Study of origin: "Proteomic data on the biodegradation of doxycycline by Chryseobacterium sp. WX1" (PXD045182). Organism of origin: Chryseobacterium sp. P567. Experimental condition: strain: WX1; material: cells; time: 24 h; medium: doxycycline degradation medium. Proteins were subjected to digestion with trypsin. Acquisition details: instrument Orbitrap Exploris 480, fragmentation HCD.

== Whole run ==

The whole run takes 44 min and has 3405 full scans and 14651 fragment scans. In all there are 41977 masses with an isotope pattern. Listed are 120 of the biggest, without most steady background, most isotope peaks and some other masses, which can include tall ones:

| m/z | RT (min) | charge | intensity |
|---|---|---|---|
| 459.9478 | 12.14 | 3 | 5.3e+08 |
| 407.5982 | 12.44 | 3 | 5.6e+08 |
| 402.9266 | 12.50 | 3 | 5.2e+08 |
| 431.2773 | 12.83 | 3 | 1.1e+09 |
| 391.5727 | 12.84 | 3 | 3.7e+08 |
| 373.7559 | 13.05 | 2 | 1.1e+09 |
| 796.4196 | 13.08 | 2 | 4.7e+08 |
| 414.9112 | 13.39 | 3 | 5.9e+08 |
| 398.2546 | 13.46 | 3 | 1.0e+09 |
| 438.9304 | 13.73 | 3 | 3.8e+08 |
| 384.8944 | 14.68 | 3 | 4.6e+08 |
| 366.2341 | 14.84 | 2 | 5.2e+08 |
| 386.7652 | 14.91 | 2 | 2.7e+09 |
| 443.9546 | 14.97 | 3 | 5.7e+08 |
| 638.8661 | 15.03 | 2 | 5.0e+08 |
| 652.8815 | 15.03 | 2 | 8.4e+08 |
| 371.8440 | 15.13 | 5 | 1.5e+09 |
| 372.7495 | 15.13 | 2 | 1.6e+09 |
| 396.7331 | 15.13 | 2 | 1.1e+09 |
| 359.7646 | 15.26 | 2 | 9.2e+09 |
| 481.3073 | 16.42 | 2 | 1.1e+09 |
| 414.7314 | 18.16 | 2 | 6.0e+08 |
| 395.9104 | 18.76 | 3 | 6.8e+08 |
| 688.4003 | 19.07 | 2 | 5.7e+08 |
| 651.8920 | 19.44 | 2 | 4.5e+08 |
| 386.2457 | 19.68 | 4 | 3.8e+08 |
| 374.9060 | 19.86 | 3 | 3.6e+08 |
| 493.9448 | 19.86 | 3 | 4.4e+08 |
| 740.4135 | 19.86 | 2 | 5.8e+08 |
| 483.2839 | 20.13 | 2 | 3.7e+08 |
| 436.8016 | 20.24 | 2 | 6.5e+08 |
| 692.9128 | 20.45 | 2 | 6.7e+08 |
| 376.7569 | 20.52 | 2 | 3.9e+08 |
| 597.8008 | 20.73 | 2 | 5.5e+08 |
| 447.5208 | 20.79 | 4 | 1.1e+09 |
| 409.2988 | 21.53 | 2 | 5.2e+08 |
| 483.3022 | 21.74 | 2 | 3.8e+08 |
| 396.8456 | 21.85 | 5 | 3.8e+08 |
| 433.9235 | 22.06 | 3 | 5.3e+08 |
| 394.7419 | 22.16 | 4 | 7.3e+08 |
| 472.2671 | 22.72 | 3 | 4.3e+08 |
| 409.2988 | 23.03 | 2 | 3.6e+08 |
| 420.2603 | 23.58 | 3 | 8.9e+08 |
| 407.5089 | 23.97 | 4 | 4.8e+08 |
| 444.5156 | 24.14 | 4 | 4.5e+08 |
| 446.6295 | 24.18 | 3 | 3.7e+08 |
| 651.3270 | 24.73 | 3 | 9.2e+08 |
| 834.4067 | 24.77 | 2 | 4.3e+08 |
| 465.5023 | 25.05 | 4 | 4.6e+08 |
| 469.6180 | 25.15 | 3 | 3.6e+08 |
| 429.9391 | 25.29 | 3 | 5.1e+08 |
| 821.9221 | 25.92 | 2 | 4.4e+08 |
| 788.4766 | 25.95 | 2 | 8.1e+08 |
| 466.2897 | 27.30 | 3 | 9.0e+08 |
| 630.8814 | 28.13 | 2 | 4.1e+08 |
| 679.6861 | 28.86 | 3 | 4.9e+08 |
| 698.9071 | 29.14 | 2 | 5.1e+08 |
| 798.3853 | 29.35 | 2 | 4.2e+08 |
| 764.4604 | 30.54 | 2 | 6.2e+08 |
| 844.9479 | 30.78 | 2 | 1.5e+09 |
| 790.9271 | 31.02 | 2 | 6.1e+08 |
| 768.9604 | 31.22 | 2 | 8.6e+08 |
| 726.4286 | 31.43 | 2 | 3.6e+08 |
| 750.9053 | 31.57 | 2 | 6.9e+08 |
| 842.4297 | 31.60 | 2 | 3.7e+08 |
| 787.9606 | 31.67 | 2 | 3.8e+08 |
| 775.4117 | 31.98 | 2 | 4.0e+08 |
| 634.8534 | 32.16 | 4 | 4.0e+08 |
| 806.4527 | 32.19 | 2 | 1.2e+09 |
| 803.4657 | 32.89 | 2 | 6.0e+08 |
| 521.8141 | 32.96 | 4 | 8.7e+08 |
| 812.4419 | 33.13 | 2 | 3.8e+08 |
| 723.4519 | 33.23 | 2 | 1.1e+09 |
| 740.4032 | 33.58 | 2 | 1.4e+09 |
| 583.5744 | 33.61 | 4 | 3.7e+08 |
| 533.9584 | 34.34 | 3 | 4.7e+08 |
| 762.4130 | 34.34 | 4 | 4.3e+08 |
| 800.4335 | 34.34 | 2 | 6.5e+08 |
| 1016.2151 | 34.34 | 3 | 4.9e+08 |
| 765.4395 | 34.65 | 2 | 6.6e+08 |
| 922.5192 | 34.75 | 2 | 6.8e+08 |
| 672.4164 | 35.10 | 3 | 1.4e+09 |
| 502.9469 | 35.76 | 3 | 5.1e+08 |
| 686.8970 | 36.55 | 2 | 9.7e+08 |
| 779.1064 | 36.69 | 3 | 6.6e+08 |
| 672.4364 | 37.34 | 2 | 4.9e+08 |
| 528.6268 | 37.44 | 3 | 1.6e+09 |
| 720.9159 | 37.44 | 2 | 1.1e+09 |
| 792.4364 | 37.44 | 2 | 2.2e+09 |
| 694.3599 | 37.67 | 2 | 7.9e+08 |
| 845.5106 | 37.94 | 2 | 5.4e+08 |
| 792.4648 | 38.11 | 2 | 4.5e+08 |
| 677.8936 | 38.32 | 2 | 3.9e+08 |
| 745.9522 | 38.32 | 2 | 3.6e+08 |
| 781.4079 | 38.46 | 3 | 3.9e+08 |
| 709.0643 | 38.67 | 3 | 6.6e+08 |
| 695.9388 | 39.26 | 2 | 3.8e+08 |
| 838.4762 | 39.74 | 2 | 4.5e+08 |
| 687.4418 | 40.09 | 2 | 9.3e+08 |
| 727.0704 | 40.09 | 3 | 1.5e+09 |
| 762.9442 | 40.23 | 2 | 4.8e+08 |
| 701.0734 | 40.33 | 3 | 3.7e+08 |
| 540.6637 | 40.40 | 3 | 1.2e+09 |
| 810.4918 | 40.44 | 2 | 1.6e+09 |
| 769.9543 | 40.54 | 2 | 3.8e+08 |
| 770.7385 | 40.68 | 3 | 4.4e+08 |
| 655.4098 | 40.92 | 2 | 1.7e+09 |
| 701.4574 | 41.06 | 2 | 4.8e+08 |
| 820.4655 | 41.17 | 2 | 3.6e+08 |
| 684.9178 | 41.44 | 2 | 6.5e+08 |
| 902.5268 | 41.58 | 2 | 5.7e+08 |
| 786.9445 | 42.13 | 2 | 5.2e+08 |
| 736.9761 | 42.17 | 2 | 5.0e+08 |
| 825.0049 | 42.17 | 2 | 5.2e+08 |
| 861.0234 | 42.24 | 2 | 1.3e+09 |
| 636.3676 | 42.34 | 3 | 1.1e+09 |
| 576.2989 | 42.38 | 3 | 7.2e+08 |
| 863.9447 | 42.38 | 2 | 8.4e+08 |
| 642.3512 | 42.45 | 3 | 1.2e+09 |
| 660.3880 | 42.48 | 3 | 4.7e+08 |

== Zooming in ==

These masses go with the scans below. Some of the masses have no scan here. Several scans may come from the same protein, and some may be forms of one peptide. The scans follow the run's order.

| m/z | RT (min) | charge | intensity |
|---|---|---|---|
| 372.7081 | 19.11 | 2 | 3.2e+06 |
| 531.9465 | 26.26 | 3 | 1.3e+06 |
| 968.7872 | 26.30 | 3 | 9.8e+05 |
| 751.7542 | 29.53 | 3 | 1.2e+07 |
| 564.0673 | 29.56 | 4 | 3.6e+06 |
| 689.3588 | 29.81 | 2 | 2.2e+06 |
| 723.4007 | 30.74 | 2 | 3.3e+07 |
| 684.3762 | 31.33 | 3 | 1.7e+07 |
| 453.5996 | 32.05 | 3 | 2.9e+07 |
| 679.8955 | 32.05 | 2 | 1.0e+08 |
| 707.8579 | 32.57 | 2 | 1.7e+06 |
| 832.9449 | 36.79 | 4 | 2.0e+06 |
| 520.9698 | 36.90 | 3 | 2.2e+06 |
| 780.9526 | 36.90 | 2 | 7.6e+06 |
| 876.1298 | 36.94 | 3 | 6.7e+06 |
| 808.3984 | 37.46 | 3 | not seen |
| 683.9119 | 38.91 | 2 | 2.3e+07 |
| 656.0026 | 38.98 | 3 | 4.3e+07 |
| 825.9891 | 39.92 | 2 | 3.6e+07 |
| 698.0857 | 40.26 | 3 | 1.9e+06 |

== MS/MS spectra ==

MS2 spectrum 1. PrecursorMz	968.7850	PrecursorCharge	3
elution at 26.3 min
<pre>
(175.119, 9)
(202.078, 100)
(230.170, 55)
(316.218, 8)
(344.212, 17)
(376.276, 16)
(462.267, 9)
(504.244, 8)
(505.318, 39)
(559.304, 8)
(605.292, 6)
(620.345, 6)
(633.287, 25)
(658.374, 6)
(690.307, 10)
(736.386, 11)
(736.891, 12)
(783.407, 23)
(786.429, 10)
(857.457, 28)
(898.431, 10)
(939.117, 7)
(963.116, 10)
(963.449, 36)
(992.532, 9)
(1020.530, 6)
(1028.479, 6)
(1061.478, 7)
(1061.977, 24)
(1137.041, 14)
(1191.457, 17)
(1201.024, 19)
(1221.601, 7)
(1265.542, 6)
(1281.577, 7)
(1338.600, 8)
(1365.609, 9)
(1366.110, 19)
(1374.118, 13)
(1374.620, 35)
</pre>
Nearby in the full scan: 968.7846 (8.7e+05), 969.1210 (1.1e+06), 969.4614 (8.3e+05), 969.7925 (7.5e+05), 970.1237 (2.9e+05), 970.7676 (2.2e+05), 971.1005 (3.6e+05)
Peptide call: [TMT6plex]-NC[Carbamidomethyl]EGPC[Carbamidomethyl]EDLESK[TMT6plex]EDYDEK[TMT6plex]
Estimated probability: 99%
Protein: UvrABC system protein C (uvrC, A0A411DPB2, Chryseobacterium indologenes)
Peak annotations:
- 230.170: tag ion
- 316.218: a1
- 344.212: b1
- 376.276: y1
- 504.244: b2
- 505.318: y2
- 605.292: a3
- 620.345: y3
- 633.287: b3
- 690.307: b4
- 736.386: y8^2
- 736.891: y8^2 iso1
- 783.407: y4
- 857.457: y10^2
- 898.431: y5
- 963.116: precursor-NH3^3
- 1061.478: b14^2
- 1191.457: b8

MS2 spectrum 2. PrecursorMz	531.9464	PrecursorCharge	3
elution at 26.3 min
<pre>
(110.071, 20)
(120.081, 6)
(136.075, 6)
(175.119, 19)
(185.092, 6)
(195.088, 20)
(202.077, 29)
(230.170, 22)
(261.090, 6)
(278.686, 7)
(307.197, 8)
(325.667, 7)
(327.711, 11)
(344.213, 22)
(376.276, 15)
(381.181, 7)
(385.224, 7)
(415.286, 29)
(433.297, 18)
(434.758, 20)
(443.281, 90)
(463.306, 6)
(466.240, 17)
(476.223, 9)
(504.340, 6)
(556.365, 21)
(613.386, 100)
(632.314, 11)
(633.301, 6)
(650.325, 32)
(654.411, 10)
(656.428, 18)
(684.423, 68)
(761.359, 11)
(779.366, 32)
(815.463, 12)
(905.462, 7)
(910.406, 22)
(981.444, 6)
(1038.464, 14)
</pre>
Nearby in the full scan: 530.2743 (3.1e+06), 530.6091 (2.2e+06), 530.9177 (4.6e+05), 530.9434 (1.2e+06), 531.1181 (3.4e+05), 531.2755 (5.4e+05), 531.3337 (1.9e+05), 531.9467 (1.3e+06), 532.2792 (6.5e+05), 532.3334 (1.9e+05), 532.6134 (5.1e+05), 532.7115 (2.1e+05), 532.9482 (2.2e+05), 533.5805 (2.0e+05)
Peptide call: not identified

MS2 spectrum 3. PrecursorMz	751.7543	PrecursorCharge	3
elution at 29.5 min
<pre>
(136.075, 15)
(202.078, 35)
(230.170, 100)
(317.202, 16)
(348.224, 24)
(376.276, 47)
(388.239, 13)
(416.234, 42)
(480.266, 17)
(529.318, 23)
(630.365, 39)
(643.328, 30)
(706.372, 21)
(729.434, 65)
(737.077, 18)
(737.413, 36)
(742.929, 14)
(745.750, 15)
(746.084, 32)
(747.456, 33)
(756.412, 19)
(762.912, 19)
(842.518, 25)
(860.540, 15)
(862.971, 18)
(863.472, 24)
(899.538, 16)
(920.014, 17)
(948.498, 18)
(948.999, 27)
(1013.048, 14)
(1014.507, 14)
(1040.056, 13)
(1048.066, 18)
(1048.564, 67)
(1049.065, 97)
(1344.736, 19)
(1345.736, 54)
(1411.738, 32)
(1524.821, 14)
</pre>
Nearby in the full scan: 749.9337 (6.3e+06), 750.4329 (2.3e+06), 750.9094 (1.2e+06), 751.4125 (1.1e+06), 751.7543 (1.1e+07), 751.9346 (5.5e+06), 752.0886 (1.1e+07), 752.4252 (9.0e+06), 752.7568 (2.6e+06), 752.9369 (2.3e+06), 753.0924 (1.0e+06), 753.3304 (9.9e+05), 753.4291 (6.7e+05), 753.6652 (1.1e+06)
Peptide call: [TMT6plex]-GEITVIGATTQEEYRK[TMT6plex]
Estimated probability: 99%
Protein: ATP-dependent Clp protease ATP-binding subunit (EU348_11715, A0A411DN71, Chryseobacterium indologenes)
Peak annotations:
- 136.075: imm(Y)
- 230.170: tag ion
- 348.224: y3^2
- 376.276: y1
- 388.239: a2
- 416.234: b2
- 529.318: b3
- 630.365: b4
- 706.372: y10^2
- 729.434: b5
- 745.750: precursor-H2O^3
- 746.084: precursor-NH3^3
- 762.912: y11^2
- 842.518: b6
- 862.971: y13^2
- 863.472: y13^2 iso1
- 899.538: b7
- 1411.738: y10
- 1524.821: y11

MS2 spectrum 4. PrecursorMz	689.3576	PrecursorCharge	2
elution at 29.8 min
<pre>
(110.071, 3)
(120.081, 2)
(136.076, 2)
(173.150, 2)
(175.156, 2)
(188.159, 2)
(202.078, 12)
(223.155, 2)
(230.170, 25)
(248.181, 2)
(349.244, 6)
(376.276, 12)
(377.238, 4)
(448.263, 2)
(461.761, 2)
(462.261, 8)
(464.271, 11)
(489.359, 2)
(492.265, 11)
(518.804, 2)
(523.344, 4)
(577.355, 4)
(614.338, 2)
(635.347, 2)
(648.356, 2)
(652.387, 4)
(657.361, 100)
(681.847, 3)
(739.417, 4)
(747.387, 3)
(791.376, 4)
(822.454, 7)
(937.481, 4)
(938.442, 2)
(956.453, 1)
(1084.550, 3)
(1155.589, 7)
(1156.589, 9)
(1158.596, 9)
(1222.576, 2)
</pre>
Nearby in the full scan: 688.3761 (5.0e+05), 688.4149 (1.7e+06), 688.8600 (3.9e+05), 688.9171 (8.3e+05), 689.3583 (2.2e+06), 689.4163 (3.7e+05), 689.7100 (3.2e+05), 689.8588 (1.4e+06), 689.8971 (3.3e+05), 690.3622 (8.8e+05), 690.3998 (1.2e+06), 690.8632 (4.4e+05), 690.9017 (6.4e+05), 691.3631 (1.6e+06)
Peptide call: [TMT6plex]-FDM[Oxidation]SEFK[TMT6plex]
Estimated probability: 99%
Protein: ATP-dependent Clp protease ATP-binding subunit (EU348_11715, A0A411DN71, Chryseobacterium indologenes)
Peak annotations:
- 120.081: imm(F)
- 230.170: tag ion
- 349.244: a1
- 376.276: y1
- 377.238: b1
- 464.271: a2
- 492.265: b2
- 523.344: y2
- 652.387: y3
- 657.361: precursor-CH4SO^2
- 739.417: y4
- 791.376: b5-CH4SO
- 822.454: y5-CH4SO
- 937.481: y6-CH4SO
- 938.442: b6-CH4SO

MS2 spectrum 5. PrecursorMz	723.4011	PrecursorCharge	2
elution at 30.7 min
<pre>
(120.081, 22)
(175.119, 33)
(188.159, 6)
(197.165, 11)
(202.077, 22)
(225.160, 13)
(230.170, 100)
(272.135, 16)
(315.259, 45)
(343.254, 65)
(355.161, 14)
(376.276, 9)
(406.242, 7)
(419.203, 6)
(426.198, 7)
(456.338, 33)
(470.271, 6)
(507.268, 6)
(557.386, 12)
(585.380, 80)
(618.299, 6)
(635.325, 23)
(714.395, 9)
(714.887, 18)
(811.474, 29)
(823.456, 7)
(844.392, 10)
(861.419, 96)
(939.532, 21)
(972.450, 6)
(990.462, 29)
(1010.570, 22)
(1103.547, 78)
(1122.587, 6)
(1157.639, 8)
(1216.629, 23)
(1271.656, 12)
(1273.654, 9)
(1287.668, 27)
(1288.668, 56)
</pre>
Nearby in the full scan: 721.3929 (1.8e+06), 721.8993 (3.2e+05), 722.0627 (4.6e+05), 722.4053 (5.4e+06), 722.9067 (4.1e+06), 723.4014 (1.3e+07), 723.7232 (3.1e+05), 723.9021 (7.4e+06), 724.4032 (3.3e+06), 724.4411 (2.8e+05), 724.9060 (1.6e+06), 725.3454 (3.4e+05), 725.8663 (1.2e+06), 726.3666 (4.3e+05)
Peptide call: [TMT6plex]-IIEPEQAFNR
Estimated probability: 99%
Protein: ATP-dependent Clp protease ATP-binding subunit (EU348_11715, A0A411DN71, Chryseobacterium indologenes)
Peak annotations:
- 120.081: imm(F)
- 175.119: y1
- 230.170: tag ion
- 272.135: y2-NH3
- 315.259: a1
- 343.254: b1
- 355.161: int. PEQ
- 419.203: y3-NH3
- 426.198: int. PEQA
- 456.338: b2
- 507.268: y4
- 557.386: a3
- 585.380: b3
- 618.299: y5-NH3
- 635.325: y5
- 714.395: precursor-H2O^2
- 714.887: precursor-NH3^2
- 811.474: b5
- 844.392: y7-NH3
- 861.419: y7
- 939.532: b6
- 972.450: y8-H2O
- 990.462: y8
- 1010.570: b7
- 1103.547: y9
- 1157.639: b8

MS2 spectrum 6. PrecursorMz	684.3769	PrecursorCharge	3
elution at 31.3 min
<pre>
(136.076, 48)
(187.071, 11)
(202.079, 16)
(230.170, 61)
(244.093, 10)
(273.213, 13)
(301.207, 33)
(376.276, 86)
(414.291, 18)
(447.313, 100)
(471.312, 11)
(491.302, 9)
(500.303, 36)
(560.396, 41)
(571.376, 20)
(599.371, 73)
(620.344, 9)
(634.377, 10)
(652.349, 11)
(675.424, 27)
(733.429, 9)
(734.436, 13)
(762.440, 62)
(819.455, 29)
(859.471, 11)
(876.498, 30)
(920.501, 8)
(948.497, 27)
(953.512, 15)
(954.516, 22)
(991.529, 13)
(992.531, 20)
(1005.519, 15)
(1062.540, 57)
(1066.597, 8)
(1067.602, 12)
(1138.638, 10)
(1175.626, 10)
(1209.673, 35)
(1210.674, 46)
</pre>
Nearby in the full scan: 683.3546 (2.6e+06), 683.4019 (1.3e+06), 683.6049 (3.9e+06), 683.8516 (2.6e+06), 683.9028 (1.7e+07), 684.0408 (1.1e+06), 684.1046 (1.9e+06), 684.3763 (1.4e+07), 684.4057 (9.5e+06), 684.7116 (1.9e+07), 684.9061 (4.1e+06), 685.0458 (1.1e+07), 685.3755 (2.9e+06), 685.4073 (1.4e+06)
Peptide call: [TMT6plex]-GVNVYGEGGLNSDIAK[TMT6plex]
Estimated probability: 99%
Protein: TlpA family protein disulfide reductase (EU348_02095, A0A411DI17, Chryseobacterium indologenes)
Peak annotations:
- 136.076: imm(Y)
- 187.071: int. GE
- 230.170: tag ion
- 244.093: int. GEG
- 376.276: y1
- 447.313: y2
- 500.303: b3
- 560.396: y3
- 571.376: a4
- 599.371: b4
- 675.424: y4
- 734.436: a5
- 762.440: b5
- 819.455: b6
- 859.471: y6-NH3
- 876.498: y6
- 920.501: a7
- 948.497: b7
- 1005.519: b8
- 1062.540: b9
- 1175.626: b10

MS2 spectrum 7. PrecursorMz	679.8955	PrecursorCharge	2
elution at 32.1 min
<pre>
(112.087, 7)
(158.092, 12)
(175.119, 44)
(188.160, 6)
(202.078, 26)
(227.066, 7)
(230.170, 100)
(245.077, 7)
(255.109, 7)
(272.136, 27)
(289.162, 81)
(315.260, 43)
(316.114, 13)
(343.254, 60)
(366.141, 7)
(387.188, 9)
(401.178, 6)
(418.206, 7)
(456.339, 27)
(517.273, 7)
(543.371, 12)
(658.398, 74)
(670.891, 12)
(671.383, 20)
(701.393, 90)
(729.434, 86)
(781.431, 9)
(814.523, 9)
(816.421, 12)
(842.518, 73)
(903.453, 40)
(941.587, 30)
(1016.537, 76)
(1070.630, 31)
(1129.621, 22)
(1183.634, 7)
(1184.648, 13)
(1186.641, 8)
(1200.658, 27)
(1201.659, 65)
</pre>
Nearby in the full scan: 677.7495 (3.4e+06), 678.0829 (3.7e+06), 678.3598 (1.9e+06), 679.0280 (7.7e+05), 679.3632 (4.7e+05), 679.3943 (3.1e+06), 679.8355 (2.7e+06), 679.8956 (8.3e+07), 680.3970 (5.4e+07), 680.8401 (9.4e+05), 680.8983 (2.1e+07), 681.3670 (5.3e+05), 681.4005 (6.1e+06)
Peptide call: [TMT6plex]-ILSDAIVENR
Estimated probability: 99%
Protein: ATP-dependent Clp protease ATP-binding subunit (EU348_11715, A0A411DN71, Chryseobacterium indologenes)
Peak annotations:
- 112.087: imm(R-NH3)
- 158.092: y1-NH3
- 175.119: y1
- 230.170: tag ion
- 272.136: y2-NH3
- 289.162: y2
- 315.260: a1
- 343.254: b1
- 387.188: int. LSDA
- 401.178: y3-NH3
- 418.206: y3
- 456.339: b2
- 517.273: y4
- 543.371: b3
- 658.398: b4
- 670.891: precursor-H2O^2
- 671.383: precursor-NH3^2
- 701.393: y6
- 729.434: b5
- 814.523: a6
- 816.421: y7
- 842.518: b6
- 903.453: y8
- 941.587: b7
- 1016.537: y9
- 1070.630: b8

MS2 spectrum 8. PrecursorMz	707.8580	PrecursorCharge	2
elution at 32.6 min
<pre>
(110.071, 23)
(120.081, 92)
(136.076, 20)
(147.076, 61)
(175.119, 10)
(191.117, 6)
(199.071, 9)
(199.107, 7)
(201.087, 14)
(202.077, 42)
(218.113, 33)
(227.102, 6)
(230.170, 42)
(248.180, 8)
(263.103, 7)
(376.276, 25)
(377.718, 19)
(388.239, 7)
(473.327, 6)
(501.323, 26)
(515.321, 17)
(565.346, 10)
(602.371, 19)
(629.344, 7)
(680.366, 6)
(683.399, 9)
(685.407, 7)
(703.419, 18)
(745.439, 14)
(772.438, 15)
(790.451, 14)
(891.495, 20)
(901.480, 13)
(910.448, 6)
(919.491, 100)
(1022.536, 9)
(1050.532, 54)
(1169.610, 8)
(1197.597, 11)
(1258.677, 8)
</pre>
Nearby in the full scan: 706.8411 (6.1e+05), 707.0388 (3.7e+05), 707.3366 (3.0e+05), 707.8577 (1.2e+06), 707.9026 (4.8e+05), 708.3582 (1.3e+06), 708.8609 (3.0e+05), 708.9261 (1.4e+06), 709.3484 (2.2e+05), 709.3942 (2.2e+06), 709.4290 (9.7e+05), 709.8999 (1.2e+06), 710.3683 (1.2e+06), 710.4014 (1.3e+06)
Peptide call: [TMT6plex]-TGITTSEMFAQ
Estimated probability: 99%
Protein: TlpA family protein disulfide reductase (EU348_02095, A0A411DI17, Chryseobacterium indologenes)
Peak annotations:
- 120.081: imm(F)
- 147.076: y1
- 201.087: y2-NH3
- 218.113: y2
- 230.170: tag ion
- 388.239: b2
- 473.327: a3
- 501.323: b3
- 602.371: b4
- 685.407: b5-H2O
- 703.419: b5
- 772.438: b6-H2O
- 790.451: b6
- 891.495: a7
- 901.480: b7-H2O
- 919.491: b7
- 1022.536: a8
- 1050.532: b8
- 1169.610: a9
- 1197.597: b9

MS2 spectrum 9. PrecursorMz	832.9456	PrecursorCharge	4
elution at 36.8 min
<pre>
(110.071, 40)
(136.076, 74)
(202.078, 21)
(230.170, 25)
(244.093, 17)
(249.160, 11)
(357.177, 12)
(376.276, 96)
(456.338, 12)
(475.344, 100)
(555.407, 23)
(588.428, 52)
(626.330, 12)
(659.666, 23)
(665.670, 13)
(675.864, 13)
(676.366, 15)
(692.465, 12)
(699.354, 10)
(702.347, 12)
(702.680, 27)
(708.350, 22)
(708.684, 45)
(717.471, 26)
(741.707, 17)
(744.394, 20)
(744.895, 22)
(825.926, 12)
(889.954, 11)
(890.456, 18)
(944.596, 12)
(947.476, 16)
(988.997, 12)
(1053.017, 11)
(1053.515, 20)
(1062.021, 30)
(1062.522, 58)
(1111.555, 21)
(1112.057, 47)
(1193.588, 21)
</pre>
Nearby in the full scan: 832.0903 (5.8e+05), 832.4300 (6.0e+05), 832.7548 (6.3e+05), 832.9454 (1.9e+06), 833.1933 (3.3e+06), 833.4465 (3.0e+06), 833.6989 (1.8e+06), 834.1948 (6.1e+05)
Peptide call: [TMT6plex]-LLVHGTGDDNVHYQNTEVYINELVK[TMT6plex]
Estimated probability: 99%
Protein: S9 family peptidase (EU348_07810, A0A411DLB3, Chryseobacterium indologenes)
Peak annotations:
- 110.071: imm(H)
- 136.076: imm(Y)
- 230.170: tag ion
- 244.093: int. NE
- 357.177: int. INE
- 376.276: y1
- 456.338: b2
- 475.344: y2
- 555.407: b3
- 588.428: y3
- 626.330: b10^2
- 675.864: b11^2
- 676.366: b11^2 iso1
- 692.465: b4
- 708.350: b17^3
- 708.684: b17^3 iso1
- 717.471: y4
- 744.394: b12^2
- 744.895: b12^2 iso1
- 825.926: b13^2
- 889.954: b14^2
- 890.456: b14^2 iso1
- 944.596: y6
- 1053.017: b17-H2O^2
- 1053.515: b17-NH3^2
- 1062.021: b17^2
- 1062.522: b17^2 iso1
- 1111.555: b18^2
- 1112.057: b18^2 iso1

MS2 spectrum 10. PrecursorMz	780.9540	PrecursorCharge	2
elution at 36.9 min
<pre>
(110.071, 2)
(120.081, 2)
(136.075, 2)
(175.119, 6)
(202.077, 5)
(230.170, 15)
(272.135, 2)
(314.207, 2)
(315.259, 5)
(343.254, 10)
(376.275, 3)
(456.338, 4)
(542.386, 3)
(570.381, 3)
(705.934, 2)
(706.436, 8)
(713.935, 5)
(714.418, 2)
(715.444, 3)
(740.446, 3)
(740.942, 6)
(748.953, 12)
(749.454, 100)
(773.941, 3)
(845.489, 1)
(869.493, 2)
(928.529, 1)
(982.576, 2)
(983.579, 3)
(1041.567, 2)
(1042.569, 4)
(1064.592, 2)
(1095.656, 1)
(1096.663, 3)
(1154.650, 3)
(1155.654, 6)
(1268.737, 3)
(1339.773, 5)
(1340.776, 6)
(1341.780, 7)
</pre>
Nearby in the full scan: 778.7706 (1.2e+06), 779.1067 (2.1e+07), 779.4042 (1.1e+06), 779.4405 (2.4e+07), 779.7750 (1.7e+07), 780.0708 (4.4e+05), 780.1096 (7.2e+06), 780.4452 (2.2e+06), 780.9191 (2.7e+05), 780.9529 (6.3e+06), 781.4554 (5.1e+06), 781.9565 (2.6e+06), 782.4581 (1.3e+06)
Peptide call: [TMT6plex]-LLNM[Oxidation]ESLLLNR
Estimated probability: 90%
Protein: ATP-dependent Clp protease ATP-binding subunit (EU348_11715, A0A411DN71, Chryseobacterium indologenes)
Peak annotations:
- 175.119: y1
- 230.170: tag ion
- 272.135: y2-NH3
- 315.259: a1
- 343.254: b1
- 456.338: b2
- 542.386: a3
- 570.381: b3
- 715.444: y6
- 748.953: precursor-CH4SO^2
- 869.493: b6-CH4SO
- 982.576: b7-CH4SO
- 983.579: b7-CH4SO iso1
- 1041.567: y9-CH4SO
- 1095.656: b8-CH4SO
- 1154.650: y10-CH4SO

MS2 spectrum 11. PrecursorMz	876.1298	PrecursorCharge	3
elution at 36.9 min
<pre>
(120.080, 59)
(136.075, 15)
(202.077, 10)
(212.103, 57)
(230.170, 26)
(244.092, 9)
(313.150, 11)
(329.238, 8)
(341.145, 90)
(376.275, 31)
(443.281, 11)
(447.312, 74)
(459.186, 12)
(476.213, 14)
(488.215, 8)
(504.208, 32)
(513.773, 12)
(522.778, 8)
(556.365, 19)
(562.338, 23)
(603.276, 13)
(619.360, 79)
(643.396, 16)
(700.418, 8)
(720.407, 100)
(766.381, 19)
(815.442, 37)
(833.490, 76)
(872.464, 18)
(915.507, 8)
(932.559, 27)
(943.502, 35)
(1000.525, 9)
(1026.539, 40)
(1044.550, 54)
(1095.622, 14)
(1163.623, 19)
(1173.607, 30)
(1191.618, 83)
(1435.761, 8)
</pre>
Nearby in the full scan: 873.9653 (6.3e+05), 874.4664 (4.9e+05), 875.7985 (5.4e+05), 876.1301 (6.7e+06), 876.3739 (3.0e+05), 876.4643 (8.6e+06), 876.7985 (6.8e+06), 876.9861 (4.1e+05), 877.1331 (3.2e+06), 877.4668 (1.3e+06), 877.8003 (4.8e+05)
Peptide call: [TMT6plex]-VNISGN[Deamidated]GATFPNEYVITGDAK[TMT6plex]
Estimated probability: 99%
Protein: TlpA family protein disulfide reductase (EU348_02095, A0A411DI17, Chryseobacterium indologenes)
Peak annotations:
- 120.080: imm(F)
- 136.075: imm(Y)
- 212.103: int. PN
- 230.170: tag ion
- 244.092: int. NE
- 329.238: b1
- 341.145: int. PNE
- 376.275: y1
- 443.281: b2
- 447.312: y2
- 488.215: int. FPNE
- 504.208: int. PNEY
- 556.365: b3
- 562.338: y3
- 603.276: int. PNEYV
- 619.360: y4
- 643.396: b4
- 700.418: b5
- 720.407: y5
- 815.442: b6
- 833.490: y6
- 872.464: b7
- 915.507: a8
- 932.559: y7
- 943.502: b8
- 1026.539: b9-H2O
- 1044.550: b9
- 1095.622: y8
- 1163.623: a10
- 1173.607: b10-H2O
- 1191.618: b10
- 1435.761: y11

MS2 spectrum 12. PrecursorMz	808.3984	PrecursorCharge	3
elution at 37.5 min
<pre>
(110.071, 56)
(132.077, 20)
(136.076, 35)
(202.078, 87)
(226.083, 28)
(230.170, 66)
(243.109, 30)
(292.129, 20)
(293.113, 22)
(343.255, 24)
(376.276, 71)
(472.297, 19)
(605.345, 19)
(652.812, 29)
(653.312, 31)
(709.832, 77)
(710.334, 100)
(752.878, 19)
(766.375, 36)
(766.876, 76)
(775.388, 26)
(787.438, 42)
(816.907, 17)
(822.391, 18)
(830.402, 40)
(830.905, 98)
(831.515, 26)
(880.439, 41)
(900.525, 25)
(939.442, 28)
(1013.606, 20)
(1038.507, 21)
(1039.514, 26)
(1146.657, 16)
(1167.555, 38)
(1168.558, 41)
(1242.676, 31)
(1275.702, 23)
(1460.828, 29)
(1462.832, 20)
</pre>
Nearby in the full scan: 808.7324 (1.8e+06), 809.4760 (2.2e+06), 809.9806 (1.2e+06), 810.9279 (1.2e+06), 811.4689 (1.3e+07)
Peptide call: [TMT6plex]-EC[Carbamidomethyl]VSYAVEHNLQVIQNQY
Estimated probability: 80%
Protein: TolC family protein (EU348_18935, A0A411DS24, Chryseobacterium indologenes), if the peptide is right
Peak annotations:
- 110.071: imm(H)
- 136.076: imm(Y)
- 230.170: tag ion
- 292.129: y2-H2O
- 293.113: y2-NH3
- 652.812: b9^2
- 653.312: b9^2 iso1
- 709.832: b10^2
- 710.334: b10^2 iso1
- 766.375: b11^2
- 830.402: b12^2
- 939.442: b6
- 1038.507: b7
- 1039.514: b7 iso1
- 1167.555: b8
- 1168.558: b8 iso1

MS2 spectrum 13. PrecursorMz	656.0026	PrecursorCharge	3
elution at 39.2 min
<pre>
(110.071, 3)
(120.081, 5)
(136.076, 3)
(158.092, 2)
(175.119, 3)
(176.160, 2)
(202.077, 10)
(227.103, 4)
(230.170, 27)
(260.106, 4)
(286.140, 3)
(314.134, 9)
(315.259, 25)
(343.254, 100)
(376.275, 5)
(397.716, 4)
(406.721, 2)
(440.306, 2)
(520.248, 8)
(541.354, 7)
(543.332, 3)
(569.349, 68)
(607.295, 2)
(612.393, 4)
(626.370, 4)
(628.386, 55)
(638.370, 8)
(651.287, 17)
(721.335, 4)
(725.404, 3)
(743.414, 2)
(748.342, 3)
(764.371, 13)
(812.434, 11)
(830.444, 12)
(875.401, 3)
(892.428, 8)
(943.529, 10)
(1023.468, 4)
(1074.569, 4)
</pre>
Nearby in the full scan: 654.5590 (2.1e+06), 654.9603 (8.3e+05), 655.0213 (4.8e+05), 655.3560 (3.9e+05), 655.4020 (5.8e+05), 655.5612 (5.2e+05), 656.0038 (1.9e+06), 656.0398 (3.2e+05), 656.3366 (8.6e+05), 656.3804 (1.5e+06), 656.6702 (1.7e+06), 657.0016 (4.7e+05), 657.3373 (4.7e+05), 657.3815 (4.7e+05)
Peptide call: [TMT6plex]-IPESSSLMQIMSNSGR
Estimated probability: 99%
Protein: ATP-dependent Clp protease ATP-binding subunit (EU348_11715, A0A411DN71, Chryseobacterium indologenes)
Peak annotations:
- 158.092: y1-NH3
- 175.119: y1
- 227.103: int. PE
- 230.170: tag ion
- 260.106: int. MQ
- 314.134: int. PES
- 315.259: a1
- 343.254: b1
- 440.306: b2
- 520.248: y5
- 541.354: a3
- 569.349: b3
- 638.370: b4-H2O
- 651.287: y6
- 725.404: b5-H2O
- 743.414: b5
- 764.371: y7
- 812.434: b6-H2O
- 830.444: b6
- 875.401: y8-NH3
- 892.428: y8
- 943.529: b7
- 1023.468: y9
- 1074.569: b8

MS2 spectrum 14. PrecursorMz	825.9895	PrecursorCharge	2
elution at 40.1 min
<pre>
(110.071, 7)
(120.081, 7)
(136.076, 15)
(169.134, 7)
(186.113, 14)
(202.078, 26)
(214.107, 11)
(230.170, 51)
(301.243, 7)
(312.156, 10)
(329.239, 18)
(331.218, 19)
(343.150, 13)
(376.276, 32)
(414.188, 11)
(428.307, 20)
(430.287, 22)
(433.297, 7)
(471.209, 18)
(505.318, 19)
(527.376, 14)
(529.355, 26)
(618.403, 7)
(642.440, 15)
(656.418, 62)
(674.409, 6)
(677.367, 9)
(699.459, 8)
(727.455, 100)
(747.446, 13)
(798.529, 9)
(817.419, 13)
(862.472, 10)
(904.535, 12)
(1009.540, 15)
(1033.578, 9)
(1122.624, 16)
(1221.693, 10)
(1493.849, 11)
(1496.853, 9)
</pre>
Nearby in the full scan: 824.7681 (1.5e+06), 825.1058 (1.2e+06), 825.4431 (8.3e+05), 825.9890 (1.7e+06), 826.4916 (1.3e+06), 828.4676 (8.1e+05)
Peptide call: [TMT6plex]-TVVLFDEIEK[TMT6plex]
Estimated probability: 99%
Protein: ATP-dependent Clp protease ATP-binding subunit (EU348_11715, A0A411DN71, Chryseobacterium indologenes)
Peak annotations:
- 120.081: imm(F)
- 230.170: tag ion
- 331.218: b1
- 376.276: y1
- 430.287: b2
- 505.318: y2
- 529.355: b3
- 618.403: y3
- 642.440: b4
- 747.446: y4
- 862.472: y5
- 904.535: b6
- 1009.540: y6
- 1033.578: b7
- 1122.624: y7
- 1221.693: y8

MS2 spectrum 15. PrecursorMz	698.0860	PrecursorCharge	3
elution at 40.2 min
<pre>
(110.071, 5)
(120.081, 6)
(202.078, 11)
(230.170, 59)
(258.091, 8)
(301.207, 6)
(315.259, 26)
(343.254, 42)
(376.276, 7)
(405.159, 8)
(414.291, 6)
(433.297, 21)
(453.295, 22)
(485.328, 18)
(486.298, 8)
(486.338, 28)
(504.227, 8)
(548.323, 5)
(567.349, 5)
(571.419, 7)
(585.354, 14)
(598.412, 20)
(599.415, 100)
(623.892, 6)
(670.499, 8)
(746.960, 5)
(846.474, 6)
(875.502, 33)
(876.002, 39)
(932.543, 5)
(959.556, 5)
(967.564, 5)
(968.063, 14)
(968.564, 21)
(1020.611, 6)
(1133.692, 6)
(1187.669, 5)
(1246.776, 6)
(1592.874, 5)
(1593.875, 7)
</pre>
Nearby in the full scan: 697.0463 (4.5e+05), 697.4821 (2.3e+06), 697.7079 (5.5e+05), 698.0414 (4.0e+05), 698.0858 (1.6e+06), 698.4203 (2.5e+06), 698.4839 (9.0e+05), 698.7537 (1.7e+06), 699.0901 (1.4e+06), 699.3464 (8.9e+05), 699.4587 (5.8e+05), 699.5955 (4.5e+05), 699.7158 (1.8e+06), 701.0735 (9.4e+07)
Peptide call: [TMT6plex]-LPC[Carbamidomethyl]FVIIDK[TMT6plex]DGK[TMT6plex]
Estimated probability: 99%
Protein: TlpA family protein disulfide reductase (EU348_02095, A0A411DI17, Chryseobacterium indologenes)
Peak annotations:
- 120.081: imm(F)
- 230.170: tag ion
- 315.259: a1
- 343.254: b1
- 376.276: y1
- 405.159: int. PC[Carbamidomethyl]F
- 433.297: y2
- 453.295: y4^2
- 504.227: int. PC[Carbamidomethyl]FV
- 548.323: y3
- 567.349: y6^2
- 623.892: y7^2
- 746.960: y9^2
- 846.474: b5
- 875.502: y11^2
- 876.002: y11^2 iso1
- 959.556: b6
- 1020.611: y5
- 1133.692: y6
- 1187.669: b8
- 1246.776: y7

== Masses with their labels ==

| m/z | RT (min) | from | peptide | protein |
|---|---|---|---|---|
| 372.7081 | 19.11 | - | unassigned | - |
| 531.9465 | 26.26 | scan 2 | unassigned | - |
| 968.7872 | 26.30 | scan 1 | [TMT6plex]-NC[Carbamidomethyl]EGPC[Carbamidomethyl]EDLESK[TMT6plex]EDYDEK[TMT6plex] | uvrC |
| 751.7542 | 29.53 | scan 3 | [TMT6plex]-GEITVIGATTQEEYRK[TMT6plex] | ATP-dependent Clp protease ATP-binding subunit (A0A411DN71) |
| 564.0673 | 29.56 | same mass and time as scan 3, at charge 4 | [TMT6plex]-GEITVIGATTQEEYRK[TMT6plex] | ATP-dependent Clp protease ATP-binding subunit (A0A411DN71) |
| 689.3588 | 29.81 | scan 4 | [TMT6plex]-FDM[Oxidation]SEFK[TMT6plex] | ATP-dependent Clp protease ATP-binding subunit (A0A411DN71) |
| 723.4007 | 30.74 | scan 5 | [TMT6plex]-IIEPEQAFNR | ATP-dependent Clp protease ATP-binding subunit (A0A411DN71) |
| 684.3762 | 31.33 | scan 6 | [TMT6plex]-GVNVYGEGGLNSDIAK[TMT6plex] | TlpA family protein disulfide reductase (A0A411DI17) |
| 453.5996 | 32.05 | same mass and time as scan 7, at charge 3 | [TMT6plex]-ILSDAIVENR | ATP-dependent Clp protease ATP-binding subunit (A0A411DN71) |
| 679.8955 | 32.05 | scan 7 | [TMT6plex]-ILSDAIVENR | ATP-dependent Clp protease ATP-binding subunit (A0A411DN71) |
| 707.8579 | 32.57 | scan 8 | [TMT6plex]-TGITTSEMFAQ | TlpA family protein disulfide reductase (A0A411DI17) |
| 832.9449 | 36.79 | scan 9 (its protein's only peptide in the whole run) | [TMT6plex]-LLVHGTGDDNVHYQNTEVYINELVK[TMT6plex] | S9 family peptidase (A0A411DLB3) (rests on one peptide) |
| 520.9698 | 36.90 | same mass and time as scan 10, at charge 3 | [TMT6plex]-LLNM[Oxidation]ESLLLNR | ATP-dependent Clp protease ATP-binding subunit (A0A411DN71) |
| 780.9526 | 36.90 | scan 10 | [TMT6plex]-LLNM[Oxidation]ESLLLNR | ATP-dependent Clp protease ATP-binding subunit (A0A411DN71) |
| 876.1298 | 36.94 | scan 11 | [TMT6plex]-VNISGN[Deamidated]GATFPNEYVITGDAK[TMT6plex] | TlpA family protein disulfide reductase (A0A411DI17) |
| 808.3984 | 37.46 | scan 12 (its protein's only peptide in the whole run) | [TMT6plex]-EC[Carbamidomethyl]VSYAVEHNLQVIQNQY (uncertain) | TolC family protein (A0A411DS24), if the peptide is right (rests on one peptide) |
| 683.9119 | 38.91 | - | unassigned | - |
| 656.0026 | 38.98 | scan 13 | [TMT6plex]-IPESSSLMQIMSNSGR | ATP-dependent Clp protease ATP-binding subunit (A0A411DN71) |
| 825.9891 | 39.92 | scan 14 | [TMT6plex]-TVVLFDEIEK[TMT6plex] | ATP-dependent Clp protease ATP-binding subunit (A0A411DN71) |
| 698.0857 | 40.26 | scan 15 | [TMT6plex]-LPC[Carbamidomethyl]FVIIDK[TMT6plex]DGK[TMT6plex] | TlpA family protein disulfide reductase (A0A411DI17) |

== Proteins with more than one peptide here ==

- Scans 3, 4, 5, 7, 10, 13 and 14: 7 peptides of ATP-dependent Clp protease ATP-binding subunit (EU348_11715, A0A411DN71, Chryseobacterium indologenes). These scans cover residues 315-340, 530-540, 550-559, 603-609, 643-652 and 705-720 of its 832 residues.
- Scans 6, 8, 11 and 15: 4 peptides of TlpA family protein disulfide reductase (EU348_02095, A0A411DI17, Chryseobacterium indologenes). These scans cover residues 91-111, 255-265, 417-432 and 441-452 of its 513 residues.